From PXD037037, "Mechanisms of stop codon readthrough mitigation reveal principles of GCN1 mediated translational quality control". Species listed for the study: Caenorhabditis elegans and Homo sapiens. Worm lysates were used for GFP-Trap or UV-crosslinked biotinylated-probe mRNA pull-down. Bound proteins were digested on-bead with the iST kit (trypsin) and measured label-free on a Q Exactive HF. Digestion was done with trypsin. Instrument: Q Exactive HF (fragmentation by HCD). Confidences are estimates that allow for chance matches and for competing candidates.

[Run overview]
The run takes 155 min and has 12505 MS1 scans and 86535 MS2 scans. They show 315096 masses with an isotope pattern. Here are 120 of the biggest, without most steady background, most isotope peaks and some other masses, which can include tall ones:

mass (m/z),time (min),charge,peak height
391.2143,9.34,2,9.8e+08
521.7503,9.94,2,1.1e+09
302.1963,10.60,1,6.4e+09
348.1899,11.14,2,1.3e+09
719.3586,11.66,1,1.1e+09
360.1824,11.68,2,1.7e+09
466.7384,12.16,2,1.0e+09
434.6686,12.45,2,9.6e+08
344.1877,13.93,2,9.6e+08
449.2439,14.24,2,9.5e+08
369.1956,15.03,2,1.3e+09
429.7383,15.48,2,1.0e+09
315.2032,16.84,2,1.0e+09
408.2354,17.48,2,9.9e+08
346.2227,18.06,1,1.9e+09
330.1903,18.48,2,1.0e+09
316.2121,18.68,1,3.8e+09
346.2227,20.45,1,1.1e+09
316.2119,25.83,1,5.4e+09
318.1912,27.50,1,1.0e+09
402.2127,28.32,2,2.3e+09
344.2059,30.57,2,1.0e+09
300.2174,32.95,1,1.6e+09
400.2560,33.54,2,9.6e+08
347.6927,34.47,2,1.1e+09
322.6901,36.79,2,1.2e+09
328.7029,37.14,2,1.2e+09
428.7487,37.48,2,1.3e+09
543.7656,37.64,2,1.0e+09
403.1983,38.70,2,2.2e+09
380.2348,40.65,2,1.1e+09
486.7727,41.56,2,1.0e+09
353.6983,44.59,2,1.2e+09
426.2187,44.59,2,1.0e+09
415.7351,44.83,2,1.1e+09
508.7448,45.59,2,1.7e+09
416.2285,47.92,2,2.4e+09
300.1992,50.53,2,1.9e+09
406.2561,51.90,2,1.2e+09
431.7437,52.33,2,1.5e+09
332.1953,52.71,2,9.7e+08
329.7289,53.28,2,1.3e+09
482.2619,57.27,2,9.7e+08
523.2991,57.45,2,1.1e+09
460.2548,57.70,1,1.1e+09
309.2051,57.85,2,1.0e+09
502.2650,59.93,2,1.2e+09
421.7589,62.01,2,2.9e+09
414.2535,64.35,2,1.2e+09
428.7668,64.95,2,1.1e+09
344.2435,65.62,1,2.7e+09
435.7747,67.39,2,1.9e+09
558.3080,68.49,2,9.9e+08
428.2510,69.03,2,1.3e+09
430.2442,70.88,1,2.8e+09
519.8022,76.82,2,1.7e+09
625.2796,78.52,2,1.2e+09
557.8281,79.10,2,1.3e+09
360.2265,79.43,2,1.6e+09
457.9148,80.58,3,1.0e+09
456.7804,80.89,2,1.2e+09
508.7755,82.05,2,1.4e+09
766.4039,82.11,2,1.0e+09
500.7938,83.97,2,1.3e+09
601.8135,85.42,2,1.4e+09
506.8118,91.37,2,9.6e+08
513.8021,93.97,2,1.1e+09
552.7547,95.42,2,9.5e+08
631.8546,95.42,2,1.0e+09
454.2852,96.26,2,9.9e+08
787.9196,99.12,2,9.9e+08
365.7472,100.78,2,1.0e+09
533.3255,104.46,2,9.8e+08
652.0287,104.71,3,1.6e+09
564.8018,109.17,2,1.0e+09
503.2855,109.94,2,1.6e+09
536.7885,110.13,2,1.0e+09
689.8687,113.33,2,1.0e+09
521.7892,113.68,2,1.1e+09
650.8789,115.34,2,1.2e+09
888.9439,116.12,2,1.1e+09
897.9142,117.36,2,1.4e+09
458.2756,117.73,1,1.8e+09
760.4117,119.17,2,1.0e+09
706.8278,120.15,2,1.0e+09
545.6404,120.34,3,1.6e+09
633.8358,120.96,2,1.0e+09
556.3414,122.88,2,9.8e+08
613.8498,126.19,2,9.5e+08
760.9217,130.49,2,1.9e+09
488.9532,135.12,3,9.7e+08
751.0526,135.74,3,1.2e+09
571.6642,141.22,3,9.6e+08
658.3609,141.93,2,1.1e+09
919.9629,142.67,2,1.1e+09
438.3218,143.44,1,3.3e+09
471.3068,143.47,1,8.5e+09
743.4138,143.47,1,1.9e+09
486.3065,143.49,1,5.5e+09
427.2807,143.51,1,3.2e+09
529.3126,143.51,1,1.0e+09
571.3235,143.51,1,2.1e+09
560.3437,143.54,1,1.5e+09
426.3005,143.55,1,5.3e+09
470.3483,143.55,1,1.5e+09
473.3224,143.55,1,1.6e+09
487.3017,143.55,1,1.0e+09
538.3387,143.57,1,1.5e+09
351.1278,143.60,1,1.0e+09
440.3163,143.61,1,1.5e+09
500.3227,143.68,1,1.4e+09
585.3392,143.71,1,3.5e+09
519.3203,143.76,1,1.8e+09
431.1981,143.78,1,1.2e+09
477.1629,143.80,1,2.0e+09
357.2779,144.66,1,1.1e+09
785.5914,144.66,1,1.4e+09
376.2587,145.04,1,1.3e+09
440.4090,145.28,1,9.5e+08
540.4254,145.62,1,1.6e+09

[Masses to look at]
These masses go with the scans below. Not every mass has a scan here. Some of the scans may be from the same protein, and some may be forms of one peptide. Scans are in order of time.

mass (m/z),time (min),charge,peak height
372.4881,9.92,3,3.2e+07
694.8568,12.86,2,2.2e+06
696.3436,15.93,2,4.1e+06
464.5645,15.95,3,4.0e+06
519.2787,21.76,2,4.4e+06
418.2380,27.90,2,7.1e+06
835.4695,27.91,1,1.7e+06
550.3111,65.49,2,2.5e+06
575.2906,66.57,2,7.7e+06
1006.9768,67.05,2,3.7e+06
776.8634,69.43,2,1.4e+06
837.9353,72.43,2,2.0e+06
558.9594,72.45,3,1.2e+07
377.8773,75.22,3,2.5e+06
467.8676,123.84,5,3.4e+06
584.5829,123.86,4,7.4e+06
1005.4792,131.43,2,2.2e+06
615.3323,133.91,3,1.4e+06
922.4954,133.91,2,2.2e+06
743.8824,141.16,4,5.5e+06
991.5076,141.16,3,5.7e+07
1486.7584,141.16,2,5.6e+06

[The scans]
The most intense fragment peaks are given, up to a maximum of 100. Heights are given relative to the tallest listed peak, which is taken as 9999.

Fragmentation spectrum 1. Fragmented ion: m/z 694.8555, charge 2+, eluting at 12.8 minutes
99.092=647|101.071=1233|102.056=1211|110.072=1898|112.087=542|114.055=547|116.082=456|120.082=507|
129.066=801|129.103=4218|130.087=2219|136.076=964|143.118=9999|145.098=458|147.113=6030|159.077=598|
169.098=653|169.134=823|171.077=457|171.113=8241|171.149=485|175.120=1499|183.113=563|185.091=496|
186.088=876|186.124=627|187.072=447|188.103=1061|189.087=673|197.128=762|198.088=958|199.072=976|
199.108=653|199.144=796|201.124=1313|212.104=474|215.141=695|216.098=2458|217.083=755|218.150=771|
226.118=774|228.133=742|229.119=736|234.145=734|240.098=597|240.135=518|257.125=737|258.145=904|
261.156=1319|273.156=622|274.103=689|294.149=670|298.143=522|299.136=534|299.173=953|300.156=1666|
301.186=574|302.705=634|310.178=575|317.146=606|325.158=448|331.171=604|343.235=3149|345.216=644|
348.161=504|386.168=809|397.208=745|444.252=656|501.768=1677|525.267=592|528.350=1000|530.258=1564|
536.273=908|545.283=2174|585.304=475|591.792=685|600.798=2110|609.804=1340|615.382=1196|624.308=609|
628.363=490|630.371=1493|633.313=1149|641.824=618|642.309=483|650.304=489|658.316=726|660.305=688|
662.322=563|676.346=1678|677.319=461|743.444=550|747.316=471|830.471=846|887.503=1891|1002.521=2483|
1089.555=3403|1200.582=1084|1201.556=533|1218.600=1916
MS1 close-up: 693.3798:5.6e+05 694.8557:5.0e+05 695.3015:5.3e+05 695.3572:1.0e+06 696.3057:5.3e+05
Putative IDs:
#1 AVESN(deam)GSQSGKPVK (high)
Peaks accounted for: 101.071 -> imm(Q); 102.056 -> imm(E); 129.103 -> y1-18; 130.087 -> y1-17; 143.118 -> a2; 147.113 -> y1; 169.134 -> internal-PV-28; 171.113 -> b2; 186.124 -> internal-GK; 188.103 -> internal-SQ-28; 189.087 -> internal-ES-28; 197.128 -> internal-PV; 198.088 -> internal-SQ-18; 199.072 -> internal-ES-18; 201.124 -> internal-VE-28; 216.098 -> internal-SQ; 217.083 -> internal-ES; 229.119 -> internal-VE; 273.156 -> internal-SGK; 300.156 -> b3; 343.235 -> y3; 444.252 -> y9^2; 501.768 -> y10^2; 528.350 -> y5; 536.273 -> y11-18^2; 545.283 -> y11^2; 600.798 -> y12-18^2; 609.804 -> y12^2; 615.382 -> y6; 743.444 -> y7; 830.471 -> y8; 887.503 -> y9; 1002.521 -> y10; 1089.555 -> y11; 1200.582 -> y12-18; 1201.556 -> y12-17; 1218.600 -> y12

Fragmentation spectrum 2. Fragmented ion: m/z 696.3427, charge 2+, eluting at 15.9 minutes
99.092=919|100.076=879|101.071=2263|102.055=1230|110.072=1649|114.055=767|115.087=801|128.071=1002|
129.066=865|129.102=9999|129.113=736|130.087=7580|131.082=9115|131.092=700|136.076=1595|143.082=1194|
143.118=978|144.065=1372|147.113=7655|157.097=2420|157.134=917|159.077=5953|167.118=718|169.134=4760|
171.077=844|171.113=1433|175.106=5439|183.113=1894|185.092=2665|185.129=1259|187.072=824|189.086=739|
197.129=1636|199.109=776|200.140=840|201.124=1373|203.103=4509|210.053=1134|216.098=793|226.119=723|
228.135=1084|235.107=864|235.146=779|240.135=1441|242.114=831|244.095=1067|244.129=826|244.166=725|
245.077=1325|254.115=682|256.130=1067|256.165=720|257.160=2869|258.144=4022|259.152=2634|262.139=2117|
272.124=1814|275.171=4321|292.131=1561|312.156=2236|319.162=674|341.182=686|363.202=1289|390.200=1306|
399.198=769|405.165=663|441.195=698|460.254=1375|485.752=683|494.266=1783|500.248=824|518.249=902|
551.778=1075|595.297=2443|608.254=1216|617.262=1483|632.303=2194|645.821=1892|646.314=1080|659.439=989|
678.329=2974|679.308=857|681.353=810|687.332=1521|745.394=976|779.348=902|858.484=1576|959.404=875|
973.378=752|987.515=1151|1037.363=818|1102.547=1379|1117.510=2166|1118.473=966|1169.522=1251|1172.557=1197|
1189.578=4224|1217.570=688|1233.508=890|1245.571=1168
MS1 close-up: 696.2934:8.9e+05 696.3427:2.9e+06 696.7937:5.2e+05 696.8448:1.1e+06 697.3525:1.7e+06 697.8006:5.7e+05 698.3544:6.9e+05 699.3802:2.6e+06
Putative IDs:
#1 TTSDELREGQQK (high)
Peaks accounted for: 101.071 -> imm(Q); 102.055 -> imm(E); 129.102 -> y1-18; 129.113 -> imm(R); 130.087 -> y1-17; 147.113 -> y1; 175.106 -> a2; 185.092 -> b2-18; 203.103 -> b2; 257.160 -> y2-18; 258.144 -> y2-17; 262.139 -> a3; 272.124 -> b3-18; 275.171 -> y2; 405.165 -> b4; 460.254 -> y4; 485.752 -> y8-17^2; 494.266 -> y8^2; 551.778 -> y9^2; 595.297 -> y10^2; 645.821 -> y11^2; 687.332 -> p-18^2; 745.394 -> y6; 858.484 -> y7; 987.515 -> y8; 1102.547 -> y9; 1117.510 -> b10; 1172.557 -> y10-17; 1189.578 -> y10; 1217.570 -> a11; 1245.571 -> b11

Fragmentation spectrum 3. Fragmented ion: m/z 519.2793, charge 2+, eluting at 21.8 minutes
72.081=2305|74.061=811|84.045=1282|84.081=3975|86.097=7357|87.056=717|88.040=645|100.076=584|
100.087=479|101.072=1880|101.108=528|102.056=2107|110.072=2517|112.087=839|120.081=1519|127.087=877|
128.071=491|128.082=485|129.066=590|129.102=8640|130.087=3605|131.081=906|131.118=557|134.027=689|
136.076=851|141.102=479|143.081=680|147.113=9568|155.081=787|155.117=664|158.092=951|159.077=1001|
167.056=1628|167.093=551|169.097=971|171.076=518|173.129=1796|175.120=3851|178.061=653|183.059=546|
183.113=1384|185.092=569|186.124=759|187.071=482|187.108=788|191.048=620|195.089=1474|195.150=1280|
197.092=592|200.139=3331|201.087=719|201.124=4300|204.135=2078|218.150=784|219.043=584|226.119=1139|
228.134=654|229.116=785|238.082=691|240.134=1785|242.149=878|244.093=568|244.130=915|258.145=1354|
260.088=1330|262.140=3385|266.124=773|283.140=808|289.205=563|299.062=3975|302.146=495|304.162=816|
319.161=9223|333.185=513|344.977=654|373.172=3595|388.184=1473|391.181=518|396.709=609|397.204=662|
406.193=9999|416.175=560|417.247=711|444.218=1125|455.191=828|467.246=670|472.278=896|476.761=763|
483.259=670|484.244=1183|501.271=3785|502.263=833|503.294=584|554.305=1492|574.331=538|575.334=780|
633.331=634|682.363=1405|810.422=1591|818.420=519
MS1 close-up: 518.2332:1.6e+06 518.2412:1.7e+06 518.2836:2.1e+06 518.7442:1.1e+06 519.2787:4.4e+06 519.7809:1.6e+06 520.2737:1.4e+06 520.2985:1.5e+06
Putative IDs:
#1 NLQQHIER (high)
Peaks accounted for: 84.045 -> imm(E-18); 86.097 -> imm(L/I); 87.056 -> a1; 101.072 -> imm(Q); 102.056 -> imm(E); 110.072 -> imm(H); 112.087 -> imm(R-17); 158.092 -> y1-17; 175.120 -> y1; 200.139 -> a2; 228.134 -> b2; 304.162 -> y2; 396.709 -> y6-18^2; 397.204 -> y6-17^2; 417.247 -> y3; 554.305 -> y4; 682.363 -> y5; 810.422 -> y6

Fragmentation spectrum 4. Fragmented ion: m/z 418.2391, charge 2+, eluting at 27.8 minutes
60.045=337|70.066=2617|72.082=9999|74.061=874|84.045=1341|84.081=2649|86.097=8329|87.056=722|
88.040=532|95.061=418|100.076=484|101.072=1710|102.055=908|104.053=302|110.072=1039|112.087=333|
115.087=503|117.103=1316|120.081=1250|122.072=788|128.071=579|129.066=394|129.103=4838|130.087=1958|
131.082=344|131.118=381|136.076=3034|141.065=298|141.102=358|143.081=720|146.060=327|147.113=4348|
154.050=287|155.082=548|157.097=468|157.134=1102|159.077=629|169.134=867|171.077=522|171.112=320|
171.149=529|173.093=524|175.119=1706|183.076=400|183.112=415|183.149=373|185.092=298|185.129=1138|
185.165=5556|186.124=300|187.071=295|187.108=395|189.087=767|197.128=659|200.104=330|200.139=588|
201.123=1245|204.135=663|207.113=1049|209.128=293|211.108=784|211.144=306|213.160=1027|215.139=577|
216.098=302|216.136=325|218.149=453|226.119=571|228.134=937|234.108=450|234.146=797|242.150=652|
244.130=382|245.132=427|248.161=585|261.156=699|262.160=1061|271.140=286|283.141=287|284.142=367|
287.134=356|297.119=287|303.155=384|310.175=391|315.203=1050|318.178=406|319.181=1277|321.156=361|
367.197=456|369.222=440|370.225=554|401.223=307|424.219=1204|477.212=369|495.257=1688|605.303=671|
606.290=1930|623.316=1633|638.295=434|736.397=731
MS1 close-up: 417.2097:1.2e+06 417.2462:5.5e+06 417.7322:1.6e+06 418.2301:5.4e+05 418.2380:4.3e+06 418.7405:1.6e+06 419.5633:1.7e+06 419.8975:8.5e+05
Putative IDs:
#1 VLQAGGYK (high)
Peaks accounted for: 72.082 -> imm(V); 84.045 -> imm(Q-17); 84.081 -> imm(K-17); 86.097 -> imm(L/I); 101.072 -> imm(Q); 129.066 -> internal-AG; 129.103 -> y1-18; 130.087 -> y1-17; 136.076 -> imm(Y); 147.113 -> y1; 185.165 -> a2; 200.104 -> internal-QA; 213.160 -> b2; 242.150 -> internal-LQ; 310.175 -> y2; 367.197 -> y3; 424.219 -> y4; 495.257 -> y5; 606.290 -> y6-17; 623.316 -> y6; 736.397 -> y7

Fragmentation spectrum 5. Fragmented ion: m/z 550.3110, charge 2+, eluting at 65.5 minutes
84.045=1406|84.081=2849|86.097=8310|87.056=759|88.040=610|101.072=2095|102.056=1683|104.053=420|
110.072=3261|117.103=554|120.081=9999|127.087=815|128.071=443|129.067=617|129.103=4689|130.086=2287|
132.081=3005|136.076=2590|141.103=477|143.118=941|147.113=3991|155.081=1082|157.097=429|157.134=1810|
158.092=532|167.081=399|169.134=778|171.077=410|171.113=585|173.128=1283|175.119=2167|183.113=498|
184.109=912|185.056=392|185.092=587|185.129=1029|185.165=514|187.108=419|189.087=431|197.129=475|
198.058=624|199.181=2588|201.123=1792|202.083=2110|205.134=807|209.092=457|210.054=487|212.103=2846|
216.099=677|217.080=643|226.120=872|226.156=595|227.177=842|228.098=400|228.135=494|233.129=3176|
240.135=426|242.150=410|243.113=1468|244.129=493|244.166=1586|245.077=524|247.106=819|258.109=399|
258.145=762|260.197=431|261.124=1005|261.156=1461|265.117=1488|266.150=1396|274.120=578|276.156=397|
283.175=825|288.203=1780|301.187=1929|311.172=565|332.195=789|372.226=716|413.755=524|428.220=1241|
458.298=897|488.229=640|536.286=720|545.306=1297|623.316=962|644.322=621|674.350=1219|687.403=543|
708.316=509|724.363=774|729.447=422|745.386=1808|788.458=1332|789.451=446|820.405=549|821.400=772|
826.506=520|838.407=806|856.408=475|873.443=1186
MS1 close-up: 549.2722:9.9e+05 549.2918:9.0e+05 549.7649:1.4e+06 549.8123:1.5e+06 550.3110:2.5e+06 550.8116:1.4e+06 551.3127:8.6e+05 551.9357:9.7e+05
Putative IDs:
#1 LLQAEGAELR (fairly high)
Peaks accounted for: 84.045 -> imm(E-18); 86.097 -> imm(L/I); 101.072 -> imm(Q); 102.056 -> imm(E); 158.092 -> y1-17; 175.119 -> y1; 199.181 -> a2; 227.177 -> b2; 288.203 -> y2; 428.220 -> y8-18^2; 545.306 -> y5; 674.350 -> y6; 745.386 -> y7; 856.408 -> y8-17; 873.443 -> y8

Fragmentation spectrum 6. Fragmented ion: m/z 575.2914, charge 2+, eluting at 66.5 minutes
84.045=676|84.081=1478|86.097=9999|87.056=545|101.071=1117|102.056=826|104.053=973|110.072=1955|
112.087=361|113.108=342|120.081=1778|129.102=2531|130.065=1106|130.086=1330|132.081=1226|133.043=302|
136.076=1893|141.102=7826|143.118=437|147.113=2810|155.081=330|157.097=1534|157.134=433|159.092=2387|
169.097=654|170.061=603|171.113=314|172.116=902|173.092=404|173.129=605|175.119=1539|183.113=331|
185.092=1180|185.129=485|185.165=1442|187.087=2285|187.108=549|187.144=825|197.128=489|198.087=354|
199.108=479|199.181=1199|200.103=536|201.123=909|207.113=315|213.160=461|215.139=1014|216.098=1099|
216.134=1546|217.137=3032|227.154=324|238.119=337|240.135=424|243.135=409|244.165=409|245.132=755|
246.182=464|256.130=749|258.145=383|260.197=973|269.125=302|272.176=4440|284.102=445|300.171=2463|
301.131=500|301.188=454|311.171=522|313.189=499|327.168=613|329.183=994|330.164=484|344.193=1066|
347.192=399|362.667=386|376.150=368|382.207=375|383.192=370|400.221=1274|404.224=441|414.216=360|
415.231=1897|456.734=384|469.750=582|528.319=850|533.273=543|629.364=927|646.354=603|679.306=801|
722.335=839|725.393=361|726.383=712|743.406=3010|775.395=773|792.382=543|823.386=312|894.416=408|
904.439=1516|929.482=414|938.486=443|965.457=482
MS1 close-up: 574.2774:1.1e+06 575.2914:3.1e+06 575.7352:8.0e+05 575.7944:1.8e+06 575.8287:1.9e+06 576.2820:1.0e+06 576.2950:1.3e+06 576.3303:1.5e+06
Putative IDs:
#1 MLEELETQR at M+1 (medium)
Peaks accounted for: 84.045 -> imm(E-18); 86.097 -> imm(L/I); 101.071 -> imm(Q); 102.056 -> imm(E); 104.053 -> imm(M); 112.087 -> imm(R-17); 175.119 -> y1; 217.137 -> a2; 245.132 -> b2; 404.224 -> y3; 533.273 -> y4; 646.354 -> y5; 775.395 -> y6; 904.439 -> y7

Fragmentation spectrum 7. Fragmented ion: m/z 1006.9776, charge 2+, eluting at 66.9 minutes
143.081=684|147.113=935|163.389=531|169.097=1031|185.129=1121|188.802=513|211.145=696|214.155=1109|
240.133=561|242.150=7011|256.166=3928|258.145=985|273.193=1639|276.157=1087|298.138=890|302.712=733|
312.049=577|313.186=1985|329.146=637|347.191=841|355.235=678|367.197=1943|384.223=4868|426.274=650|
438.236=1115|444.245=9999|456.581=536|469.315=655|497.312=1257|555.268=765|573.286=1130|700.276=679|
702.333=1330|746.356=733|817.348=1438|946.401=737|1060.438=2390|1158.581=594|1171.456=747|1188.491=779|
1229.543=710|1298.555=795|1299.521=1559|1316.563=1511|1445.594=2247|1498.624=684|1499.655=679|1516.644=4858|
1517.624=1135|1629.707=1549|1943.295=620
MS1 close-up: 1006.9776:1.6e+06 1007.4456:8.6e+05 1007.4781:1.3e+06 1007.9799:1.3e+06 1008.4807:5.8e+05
Putative IDs:
#1 AALQIAEQQNEDEEPAEK (high)
Peaks accounted for: 143.081 -> b2; 147.113 -> y1; 169.097 -> internal-PA; 185.129 -> internal-AL; 214.155 -> internal-LQ-28; 242.150 -> internal-LQ; 256.166 -> b3; 258.145 -> y2-18; 276.157 -> y2; 298.138 -> internal-EPA; 313.186 -> internal-ALQ; 329.146 -> internal-AEQ; 347.191 -> y3; 355.235 -> internal-LQI; 367.197 -> b4-17; 384.223 -> b4; 426.274 -> internal-ALQI; 444.245 -> y4; 469.315 -> a5; 497.312 -> b5; 555.268 -> y5-18; 573.286 -> y5; 702.333 -> y6; 817.348 -> y7; 946.401 -> y8; 1060.438 -> y9; 1171.456 -> y10-17; 1188.491 -> y10; 1298.555 -> y11-18; 1299.521 -> y11-17; 1316.563 -> y11; 1445.594 -> y12; 1498.624 -> y13-18; 1516.644 -> y13; 1629.707 -> y14

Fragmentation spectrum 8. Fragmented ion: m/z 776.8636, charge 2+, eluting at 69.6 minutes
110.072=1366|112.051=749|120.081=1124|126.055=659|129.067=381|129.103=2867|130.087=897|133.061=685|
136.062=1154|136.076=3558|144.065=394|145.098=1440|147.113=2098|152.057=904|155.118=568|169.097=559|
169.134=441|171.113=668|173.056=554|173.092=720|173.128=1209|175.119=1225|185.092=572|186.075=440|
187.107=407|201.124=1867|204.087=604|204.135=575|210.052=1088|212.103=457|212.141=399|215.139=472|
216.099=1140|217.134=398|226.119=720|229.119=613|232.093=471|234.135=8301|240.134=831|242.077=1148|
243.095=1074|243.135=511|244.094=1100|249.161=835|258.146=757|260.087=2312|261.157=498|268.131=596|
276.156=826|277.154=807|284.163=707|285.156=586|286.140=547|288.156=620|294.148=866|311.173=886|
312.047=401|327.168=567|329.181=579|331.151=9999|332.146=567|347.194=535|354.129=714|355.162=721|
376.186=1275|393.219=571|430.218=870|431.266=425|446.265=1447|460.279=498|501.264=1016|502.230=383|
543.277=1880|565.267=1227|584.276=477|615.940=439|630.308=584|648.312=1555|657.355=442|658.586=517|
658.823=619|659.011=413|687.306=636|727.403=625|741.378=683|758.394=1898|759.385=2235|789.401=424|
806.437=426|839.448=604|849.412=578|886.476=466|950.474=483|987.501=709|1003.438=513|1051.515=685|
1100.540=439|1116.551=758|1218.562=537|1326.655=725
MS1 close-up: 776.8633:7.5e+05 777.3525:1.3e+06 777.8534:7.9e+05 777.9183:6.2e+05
Putative IDs:
#1 DGSIETTGNLGDVM(ox)K (fairly high)
Peaks accounted for: 129.103 -> y1-18; 130.087 -> y1-17; 147.113 -> y1; 173.056 -> b2; 232.093 -> a3; 242.077 -> b3-18; 260.087 -> b3; 294.148 -> y2; 355.162 -> b4-18; 376.186 -> y3-17; 393.219 -> y3; 565.267 -> y5; 849.412 -> y8; 950.474 -> y9; 1051.515 -> y10; 1116.551 -> y11-64

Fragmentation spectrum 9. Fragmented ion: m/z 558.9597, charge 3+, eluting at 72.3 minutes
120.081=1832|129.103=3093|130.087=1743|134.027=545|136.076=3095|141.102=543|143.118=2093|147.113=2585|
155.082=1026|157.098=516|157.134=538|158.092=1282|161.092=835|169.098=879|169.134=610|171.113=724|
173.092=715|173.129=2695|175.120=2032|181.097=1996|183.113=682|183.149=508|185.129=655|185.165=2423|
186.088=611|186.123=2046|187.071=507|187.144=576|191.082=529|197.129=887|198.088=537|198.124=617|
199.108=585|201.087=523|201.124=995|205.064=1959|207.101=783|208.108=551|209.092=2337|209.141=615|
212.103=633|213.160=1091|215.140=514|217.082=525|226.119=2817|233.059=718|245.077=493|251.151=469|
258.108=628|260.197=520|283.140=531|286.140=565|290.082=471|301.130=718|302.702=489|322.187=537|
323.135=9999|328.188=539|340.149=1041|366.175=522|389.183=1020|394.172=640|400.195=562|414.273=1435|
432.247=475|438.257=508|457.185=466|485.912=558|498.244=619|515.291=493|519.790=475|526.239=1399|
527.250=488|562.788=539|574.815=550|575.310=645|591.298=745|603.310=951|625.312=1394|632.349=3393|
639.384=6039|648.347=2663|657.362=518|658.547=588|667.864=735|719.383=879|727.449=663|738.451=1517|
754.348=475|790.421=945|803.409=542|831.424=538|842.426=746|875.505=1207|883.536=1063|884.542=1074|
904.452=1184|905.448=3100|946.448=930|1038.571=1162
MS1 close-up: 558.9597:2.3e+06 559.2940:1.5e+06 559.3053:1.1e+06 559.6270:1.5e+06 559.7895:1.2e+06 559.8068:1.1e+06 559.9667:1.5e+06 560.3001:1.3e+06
Putative IDs:
#1 EPNAPQYHVPQGPIK (high)
Peaks accounted for: 129.103 -> y1-18; 130.087 -> y1-17; 136.076 -> imm(Y); 147.113 -> y1; 199.108 -> a2; 209.092 -> b2-18; 260.197 -> y2; 283.140 -> internal-PNA; 323.135 -> b3-18; 389.183 -> internal-PQY; 394.172 -> b4-18; 400.195 -> internal-YHV; 414.273 -> y4; 438.257 -> y8^2; 519.790 -> y9^2; 526.239 -> internal-PQYH; 575.310 -> y10-17^2; 625.312 -> internal-PQYHV; 632.349 -> y11^2; 639.384 -> y6; 667.864 -> y12^2; 738.451 -> y7; 875.505 -> y8; 1038.571 -> y9

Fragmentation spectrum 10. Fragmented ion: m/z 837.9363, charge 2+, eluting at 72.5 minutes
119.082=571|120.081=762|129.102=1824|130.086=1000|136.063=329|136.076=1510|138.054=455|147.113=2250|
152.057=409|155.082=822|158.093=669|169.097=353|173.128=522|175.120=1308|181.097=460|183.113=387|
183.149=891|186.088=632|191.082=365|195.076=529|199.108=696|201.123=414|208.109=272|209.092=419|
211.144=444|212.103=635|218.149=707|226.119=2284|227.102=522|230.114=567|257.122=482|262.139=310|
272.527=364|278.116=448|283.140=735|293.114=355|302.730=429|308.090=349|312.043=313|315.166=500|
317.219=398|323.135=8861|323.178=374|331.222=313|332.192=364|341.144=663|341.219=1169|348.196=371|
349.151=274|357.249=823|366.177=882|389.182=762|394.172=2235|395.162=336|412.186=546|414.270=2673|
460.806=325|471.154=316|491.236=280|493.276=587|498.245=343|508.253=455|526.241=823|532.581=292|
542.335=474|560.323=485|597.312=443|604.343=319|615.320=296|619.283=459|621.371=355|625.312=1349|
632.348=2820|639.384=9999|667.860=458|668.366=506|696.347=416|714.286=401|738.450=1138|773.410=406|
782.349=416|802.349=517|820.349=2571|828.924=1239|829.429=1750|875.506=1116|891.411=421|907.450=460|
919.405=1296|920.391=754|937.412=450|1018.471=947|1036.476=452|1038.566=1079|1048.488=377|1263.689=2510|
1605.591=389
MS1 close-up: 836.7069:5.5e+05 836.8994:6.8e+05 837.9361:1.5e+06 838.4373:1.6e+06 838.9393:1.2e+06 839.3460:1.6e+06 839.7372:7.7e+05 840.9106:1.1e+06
Same neutral mass as scan 9, in a different charge state and at about the same time. Shared peaks include scan 9's y1, y4, y6, y7, y8, y9, y11^2 and y12^2.
Putative IDs:
#1 EPNAPQYHVPQGPIK (high)
Peaks accounted for: 129.102 -> y1-18; 130.086 -> y1-17; 136.076 -> imm(Y); 147.113 -> y1; 155.082 -> internal-GP; 158.093 -> internal-NA-28; 169.097 -> internal-AP; 183.149 -> internal-PI-28; 186.088 -> internal-NA; 199.108 -> a2; 209.092 -> b2-18; 211.144 -> internal-PI; 212.103 -> internal-PN; 226.119 -> internal-PQ; 227.102 -> b2; 283.140 -> internal-PNA; 323.135 -> b3-18; 341.144 -> b3; 357.249 -> y3; 389.182 -> internal-PQY; 394.172 -> b4-18; 395.162 -> b4-17; 412.186 -> b4; 414.270 -> y4; 493.276 -> internal-PQGPI; 508.253 -> internal-PNAPQ; 526.241 -> internal-PQYH; 542.335 -> y5; 619.283 -> b6-18; 625.312 -> internal-PQYHV; 632.348 -> y11^2; 639.384 -> y6; 667.860 -> y12^2; 668.366 -> y12^2+i; 738.450 -> y7; 773.410 -> y14^2; 782.349 -> b7-18; 828.924 -> p-18^2; 829.429 -> p-17^2; 875.506 -> y8; 919.405 -> b8-18; 920.391 -> b8-17; 937.412 -> b8; 1018.471 -> b9-18; 1036.476 -> b9; 1038.566 -> y9; 1263.689 -> y11

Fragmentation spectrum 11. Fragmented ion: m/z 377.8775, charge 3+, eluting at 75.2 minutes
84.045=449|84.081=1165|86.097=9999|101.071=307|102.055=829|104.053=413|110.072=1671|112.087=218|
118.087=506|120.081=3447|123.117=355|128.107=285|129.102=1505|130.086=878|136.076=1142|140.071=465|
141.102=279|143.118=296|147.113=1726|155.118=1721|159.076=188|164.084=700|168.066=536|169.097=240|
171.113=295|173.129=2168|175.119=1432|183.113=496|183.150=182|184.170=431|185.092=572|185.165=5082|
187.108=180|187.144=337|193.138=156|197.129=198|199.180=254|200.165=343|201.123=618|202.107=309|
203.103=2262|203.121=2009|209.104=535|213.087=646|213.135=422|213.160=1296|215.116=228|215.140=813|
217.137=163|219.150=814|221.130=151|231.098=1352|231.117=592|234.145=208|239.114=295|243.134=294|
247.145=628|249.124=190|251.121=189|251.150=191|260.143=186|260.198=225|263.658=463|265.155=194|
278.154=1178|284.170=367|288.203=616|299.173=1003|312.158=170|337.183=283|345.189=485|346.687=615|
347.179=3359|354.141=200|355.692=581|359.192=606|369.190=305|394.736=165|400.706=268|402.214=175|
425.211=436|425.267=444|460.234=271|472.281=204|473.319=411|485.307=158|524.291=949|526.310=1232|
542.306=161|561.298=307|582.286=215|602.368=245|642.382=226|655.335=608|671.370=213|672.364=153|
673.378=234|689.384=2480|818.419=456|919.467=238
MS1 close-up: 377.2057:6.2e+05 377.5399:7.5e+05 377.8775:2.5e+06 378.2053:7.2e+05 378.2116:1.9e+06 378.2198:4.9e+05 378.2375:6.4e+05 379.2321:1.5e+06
Putative IDs: unknown

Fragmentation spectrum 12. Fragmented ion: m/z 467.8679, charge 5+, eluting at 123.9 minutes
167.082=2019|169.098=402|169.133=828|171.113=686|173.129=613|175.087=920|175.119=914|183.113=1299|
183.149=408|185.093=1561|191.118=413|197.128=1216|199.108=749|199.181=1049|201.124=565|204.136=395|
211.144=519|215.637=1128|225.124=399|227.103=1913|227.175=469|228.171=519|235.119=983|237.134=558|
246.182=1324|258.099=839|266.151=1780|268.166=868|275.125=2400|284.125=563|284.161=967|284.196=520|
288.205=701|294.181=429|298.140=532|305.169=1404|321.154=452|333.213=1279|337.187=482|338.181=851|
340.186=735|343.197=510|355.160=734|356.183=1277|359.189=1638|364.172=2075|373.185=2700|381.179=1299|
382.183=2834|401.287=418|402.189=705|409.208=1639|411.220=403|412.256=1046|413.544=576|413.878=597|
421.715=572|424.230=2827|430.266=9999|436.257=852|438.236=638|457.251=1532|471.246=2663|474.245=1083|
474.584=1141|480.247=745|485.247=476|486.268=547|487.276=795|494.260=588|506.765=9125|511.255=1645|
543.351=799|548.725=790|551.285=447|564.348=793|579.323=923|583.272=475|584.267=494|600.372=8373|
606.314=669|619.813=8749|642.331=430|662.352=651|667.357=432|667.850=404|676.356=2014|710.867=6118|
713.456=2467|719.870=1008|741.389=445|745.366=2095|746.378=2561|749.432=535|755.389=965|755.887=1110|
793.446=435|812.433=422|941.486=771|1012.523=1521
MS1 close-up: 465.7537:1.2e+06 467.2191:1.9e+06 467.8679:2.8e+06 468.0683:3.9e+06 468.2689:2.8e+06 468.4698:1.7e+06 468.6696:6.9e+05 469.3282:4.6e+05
Putative IDs:
#1 HHVHPHPVAPELSALIGLPSVK (high)
Peaks accounted for: 167.082 -> internal-PS-18; 169.098 -> internal-AP; 169.133 -> internal-PV-28; 171.113 -> internal-VA; 173.129 -> internal-LS-28; 183.113 -> internal-LS-18; 183.149 -> internal-LP-28; 185.093 -> internal-PS; 197.128 -> internal-PV; 199.108 -> internal-PE-28; 199.181 -> internal-LI-28; 201.124 -> internal-LS; 211.144 -> internal-LP; 215.637 -> y4^2; 227.103 -> internal-PE; 227.175 -> internal-LI; 228.171 -> y2-18; 235.119 -> internal-HP; 237.134 -> internal-HV; 246.182 -> y2; 266.151 -> internal-PSV-18; 268.166 -> internal-PVA; 275.125 -> b2; 284.161 -> internal-PSV; 284.196 -> internal-LIG; 298.140 -> internal-APE; 333.213 -> y3; 338.181 -> b9^3; 340.186 -> internal-PEL; 356.183 -> b3-18; 373.185 -> b6^2; 412.256 -> y4-18; 413.544 -> b11^3; 413.878 -> b11^3+i; 421.715 -> b7^2; 430.266 -> y4; 471.246 -> b8^2; 480.247 -> b13^3; 494.260 -> internal-PVAPE; 506.765 -> b9^2; 511.255 -> b4; 543.351 -> y5; 579.323 -> b16^3; 600.372 -> y6; 619.813 -> b11^2; 676.356 -> b12^2; 710.867 -> b13-18^2; 713.456 -> y7; 719.870 -> b13^2; 745.366 -> b6; 746.378 -> b14-18^2; 755.389 -> b14^2; 755.887 -> b14^2+i; 941.486 -> b8; 1012.523 -> b9

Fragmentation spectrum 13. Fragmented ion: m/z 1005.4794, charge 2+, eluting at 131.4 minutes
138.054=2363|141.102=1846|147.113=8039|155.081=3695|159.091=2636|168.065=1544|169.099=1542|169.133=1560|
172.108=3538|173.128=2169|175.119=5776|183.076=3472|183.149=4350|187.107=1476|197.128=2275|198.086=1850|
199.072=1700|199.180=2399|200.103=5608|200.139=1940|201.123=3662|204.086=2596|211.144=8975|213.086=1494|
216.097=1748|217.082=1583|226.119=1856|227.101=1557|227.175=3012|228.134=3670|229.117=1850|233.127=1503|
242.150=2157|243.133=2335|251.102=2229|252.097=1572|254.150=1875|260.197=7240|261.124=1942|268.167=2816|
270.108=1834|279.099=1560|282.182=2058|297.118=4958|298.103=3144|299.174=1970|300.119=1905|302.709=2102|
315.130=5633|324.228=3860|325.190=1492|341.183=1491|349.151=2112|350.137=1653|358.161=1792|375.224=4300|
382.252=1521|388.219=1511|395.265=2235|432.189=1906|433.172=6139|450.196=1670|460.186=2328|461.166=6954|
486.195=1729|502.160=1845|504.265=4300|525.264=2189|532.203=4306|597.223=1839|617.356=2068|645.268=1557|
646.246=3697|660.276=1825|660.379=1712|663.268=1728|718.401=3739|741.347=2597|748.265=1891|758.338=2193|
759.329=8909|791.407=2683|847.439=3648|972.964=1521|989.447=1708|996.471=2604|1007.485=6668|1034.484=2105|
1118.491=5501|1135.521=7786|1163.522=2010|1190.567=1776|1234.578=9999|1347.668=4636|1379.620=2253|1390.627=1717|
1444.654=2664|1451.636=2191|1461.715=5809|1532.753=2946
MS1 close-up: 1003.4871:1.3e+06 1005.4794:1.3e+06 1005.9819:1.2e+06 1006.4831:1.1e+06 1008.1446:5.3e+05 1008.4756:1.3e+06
Putative IDs:
#1 QADYANLVQC(cam)ETLEDLK (high)
Peaks accounted for: 147.113 -> y1; 172.108 -> a2; 183.076 -> b2-17; 200.103 -> b2; 200.139 -> internal-NL-28; 201.123 -> internal-DL-28; 228.134 -> internal-NL; 229.117 -> internal-DL; 243.133 -> internal-LE; 251.102 -> internal-DY-28; 260.197 -> y2; 279.099 -> internal-DY; 297.118 -> b3-18; 298.103 -> b3-17; 315.130 -> b3; 349.151 -> internal-YAN; 358.161 -> internal-LED; 375.224 -> y3; 460.186 -> b4-18; 461.166 -> b4-17; 504.265 -> y4; 532.203 -> b5-17; 617.356 -> y5; 645.268 -> b6-18; 646.246 -> b6-17; 663.268 -> b6; 718.401 -> y6; 758.338 -> b7-18; 759.329 -> b7-17; 847.439 -> y7; 989.447 -> y8-18; 996.471 -> p-18^2; 1007.485 -> y8; 1118.491 -> y9-17; 1135.521 -> y9; 1163.522 -> b10; 1234.578 -> y10; 1347.668 -> y11; 1461.715 -> y12; 1532.753 -> y13

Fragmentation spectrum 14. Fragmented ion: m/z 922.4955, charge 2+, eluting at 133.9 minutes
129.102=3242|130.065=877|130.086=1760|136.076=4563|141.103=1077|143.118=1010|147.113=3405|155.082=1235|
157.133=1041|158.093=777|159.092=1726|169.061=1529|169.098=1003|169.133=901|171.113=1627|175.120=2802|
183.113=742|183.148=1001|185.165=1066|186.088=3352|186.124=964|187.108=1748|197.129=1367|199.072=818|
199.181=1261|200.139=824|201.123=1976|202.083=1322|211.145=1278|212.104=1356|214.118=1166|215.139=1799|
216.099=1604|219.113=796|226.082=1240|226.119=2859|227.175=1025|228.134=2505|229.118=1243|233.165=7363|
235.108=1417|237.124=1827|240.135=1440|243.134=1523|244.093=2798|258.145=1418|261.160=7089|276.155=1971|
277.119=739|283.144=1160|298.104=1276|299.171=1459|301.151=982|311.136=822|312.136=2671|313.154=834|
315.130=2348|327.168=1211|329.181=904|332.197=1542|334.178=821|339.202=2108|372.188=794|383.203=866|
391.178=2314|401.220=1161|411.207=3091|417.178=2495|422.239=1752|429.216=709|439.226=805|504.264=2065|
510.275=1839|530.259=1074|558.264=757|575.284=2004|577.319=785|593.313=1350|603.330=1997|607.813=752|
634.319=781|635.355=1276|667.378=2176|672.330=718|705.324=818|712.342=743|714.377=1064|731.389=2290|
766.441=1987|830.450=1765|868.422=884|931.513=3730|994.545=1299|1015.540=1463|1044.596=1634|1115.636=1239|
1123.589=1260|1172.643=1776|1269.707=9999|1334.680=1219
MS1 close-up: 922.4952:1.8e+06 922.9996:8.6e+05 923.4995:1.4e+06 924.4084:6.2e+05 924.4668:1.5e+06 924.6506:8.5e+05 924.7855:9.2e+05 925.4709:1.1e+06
Putative IDs:
#1 FLANEPGAITVQVIDEK (high)
Peaks accounted for: 129.102 -> y1-18; 130.086 -> y1-17; 147.113 -> y1; 226.119 -> internal-PGA; 233.165 -> a2; 258.145 -> y2-18; 261.160 -> b2; 276.155 -> y2; 299.171 -> internal-LAN; 315.130 -> internal-ANE; 329.181 -> internal-TVQ; 332.197 -> b3; 339.202 -> internal-PGAI; 391.178 -> y3; 429.216 -> b4-17; 504.264 -> y4; 558.264 -> b5-17; 575.284 -> b5; 603.330 -> y5; 635.355 -> y12^2; 672.330 -> b6; 712.342 -> b7-17; 714.377 -> y6-17; 731.389 -> y6; 830.450 -> y7; 931.513 -> y8; 1044.596 -> y9; 1115.636 -> y10; 1172.643 -> y11; 1269.707 -> y12

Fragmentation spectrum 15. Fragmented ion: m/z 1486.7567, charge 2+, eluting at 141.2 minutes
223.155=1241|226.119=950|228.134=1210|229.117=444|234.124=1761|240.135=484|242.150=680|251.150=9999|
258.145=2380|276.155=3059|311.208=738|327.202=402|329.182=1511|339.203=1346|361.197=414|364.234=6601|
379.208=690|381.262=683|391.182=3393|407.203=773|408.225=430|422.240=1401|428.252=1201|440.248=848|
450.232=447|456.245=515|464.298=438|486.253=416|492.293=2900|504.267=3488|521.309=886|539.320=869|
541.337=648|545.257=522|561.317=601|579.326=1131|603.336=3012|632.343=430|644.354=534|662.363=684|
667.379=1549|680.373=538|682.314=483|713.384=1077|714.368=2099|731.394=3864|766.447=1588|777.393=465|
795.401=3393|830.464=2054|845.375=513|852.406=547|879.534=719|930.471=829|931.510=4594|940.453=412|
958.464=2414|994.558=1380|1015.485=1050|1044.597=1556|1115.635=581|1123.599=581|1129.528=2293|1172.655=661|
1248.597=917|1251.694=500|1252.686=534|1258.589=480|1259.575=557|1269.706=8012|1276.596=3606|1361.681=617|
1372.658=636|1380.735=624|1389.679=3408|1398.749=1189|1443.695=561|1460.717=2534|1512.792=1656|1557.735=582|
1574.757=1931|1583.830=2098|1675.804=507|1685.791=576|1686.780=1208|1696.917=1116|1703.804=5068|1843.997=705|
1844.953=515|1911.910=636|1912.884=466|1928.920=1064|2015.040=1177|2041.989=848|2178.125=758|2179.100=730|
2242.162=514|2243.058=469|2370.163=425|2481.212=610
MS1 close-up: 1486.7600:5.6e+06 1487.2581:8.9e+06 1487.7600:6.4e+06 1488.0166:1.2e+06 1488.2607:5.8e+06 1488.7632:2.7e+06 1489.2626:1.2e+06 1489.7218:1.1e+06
Compared with scan 14, this peptide measures about 1128.52 Da heavier. Shared peaks include that scan's y5, y6, y7, y8, y9, y10, y11 and y12. Shifted by that mass: that scan's b2 to 1389.679 (b12 here), b3 to 1460.717 (b13 here), b5 to 1703.804 (b15 here).
Putative IDs:
#1 LHIQSTDYGNFLANEPGAITVQVIDEK (high)
Peaks accounted for: 223.155 -> a2; 226.119 -> internal-PGA; 228.134 -> internal-VQ; 229.117 -> internal-ID; 242.150 -> internal-IQ; 251.150 -> b2; 258.145 -> y2-18; 276.155 -> y2; 327.202 -> internal-VQV; 329.182 -> internal-IQS; 339.203 -> internal-PGAI; 364.234 -> b3; 379.208 -> internal-HIQ; 391.182 -> y3; 428.252 -> internal-TVQV; 440.248 -> internal-PGAIT; 456.245 -> internal-QVID; 464.298 -> a4; 486.253 -> y4-18; 492.293 -> b4; 504.267 -> y4; 539.320 -> internal-PGAITV; 561.317 -> b5-18; 579.326 -> b5; 603.336 -> y5; 662.363 -> b6-18; 680.373 -> b6; 713.384 -> y6-18; 714.368 -> y6-17; 731.394 -> y6; 777.393 -> b7-18; 795.401 -> b7; 830.464 -> y7; 852.406 -> b15^2; 930.471 -> a8; 931.510 -> y8; 940.453 -> b8-18; 958.464 -> b8; 1015.485 -> b9; 1044.597 -> y9; 1115.635 -> y10; 1129.528 -> b10; 1172.655 -> y11; 1248.597 -> a11; 1251.694 -> y12-18; 1252.686 -> y12-17; 1258.589 -> b11-18; 1259.575 -> b11-17; 1269.706 -> y12; 1276.596 -> b11; 1361.681 -> y25^2; 1372.658 -> b12-17; 1380.735 -> y13-18; 1389.679 -> b12; 1398.749 -> y13; 1443.695 -> b13-17; 1460.717 -> b13; 1512.792 -> y14; 1557.735 -> b14-17; 1574.757 -> b14; 1583.830 -> y15; 1675.804 -> a15; 1685.791 -> b15-18; 1686.780 -> b15-17; 1696.917 -> y16; 1703.804 -> b15; 1843.997 -> y17; 1928.920 -> b18; 2015.040 -> y19; 2041.989 -> b19; 2178.125 -> y20; 2370.163 -> b22; 2481.212 -> y23

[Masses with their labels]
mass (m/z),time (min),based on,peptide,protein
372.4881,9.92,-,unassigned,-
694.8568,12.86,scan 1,AVESN(deam)GSQSGKPVK,cyn-3
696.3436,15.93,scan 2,TTSDELREGQQK,tsg-101
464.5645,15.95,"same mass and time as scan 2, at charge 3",TTSDELREGQQK,tsg-101
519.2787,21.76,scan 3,NLQQHIER,lonp-1
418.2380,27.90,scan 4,VLQAGGYK,unc-115
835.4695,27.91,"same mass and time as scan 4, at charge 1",VLQAGGYK,unc-115
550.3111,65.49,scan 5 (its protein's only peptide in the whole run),LLQAEGAELR,agt-1 (rests on one peptide)
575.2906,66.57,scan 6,MLEELETQR at M+1 (uncertain),"tsg-101, if the peptide is right"
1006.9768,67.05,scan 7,AALQIAEQQNEDEEPAEK,lonp-1
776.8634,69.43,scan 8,DGSIETTGNLGDVM(ox)K,lonp-1
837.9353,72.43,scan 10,EPNAPQYHVPQGPIK,unc-115
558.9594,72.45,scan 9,EPNAPQYHVPQGPIK,unc-115
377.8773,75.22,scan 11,unassigned,-
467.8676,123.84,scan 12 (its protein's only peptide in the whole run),HHVHPHPVAPELSALIGLPSVK,plc-4 (rests on one peptide)
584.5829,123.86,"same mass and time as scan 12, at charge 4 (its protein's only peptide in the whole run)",HHVHPHPVAPELSALIGLPSVK,plc-4 (rests on one peptide)
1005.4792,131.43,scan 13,QADYANLVQC(cam)ETLEDLK,vha-16
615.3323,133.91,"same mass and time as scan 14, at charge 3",FLANEPGAITVQVIDEK,vha-16
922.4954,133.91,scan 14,FLANEPGAITVQVIDEK,vha-16
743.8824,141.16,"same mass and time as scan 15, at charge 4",LHIQSTDYGNFLANEPGAITVQVIDEK,vha-16
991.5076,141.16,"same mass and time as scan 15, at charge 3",LHIQSTDYGNFLANEPGAITVQVIDEK,vha-16
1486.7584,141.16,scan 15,LHIQSTDYGNFLANEPGAITVQVIDEK,vha-16

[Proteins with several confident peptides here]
- Scans 3, 7 and 8: 3 peptides of Lon protease homolog, mitochondrial (lonp-1, O44952). These scans cover residues 701-708, 713-730 and 820-834 of its 971 residues.
- Scans 4, 9 and 10: 2 peptides of Putative actin-binding protein UNC-115 (unc-115, O77133). These scans cover residues 201-208 and 297-311 of its 639 residues.
- Scans 13, 14 and 15: 3 peptides of V-type proton ATPase subunit (vha-16, Q95YD5). These scans cover residues 27-70 of its 348 residues.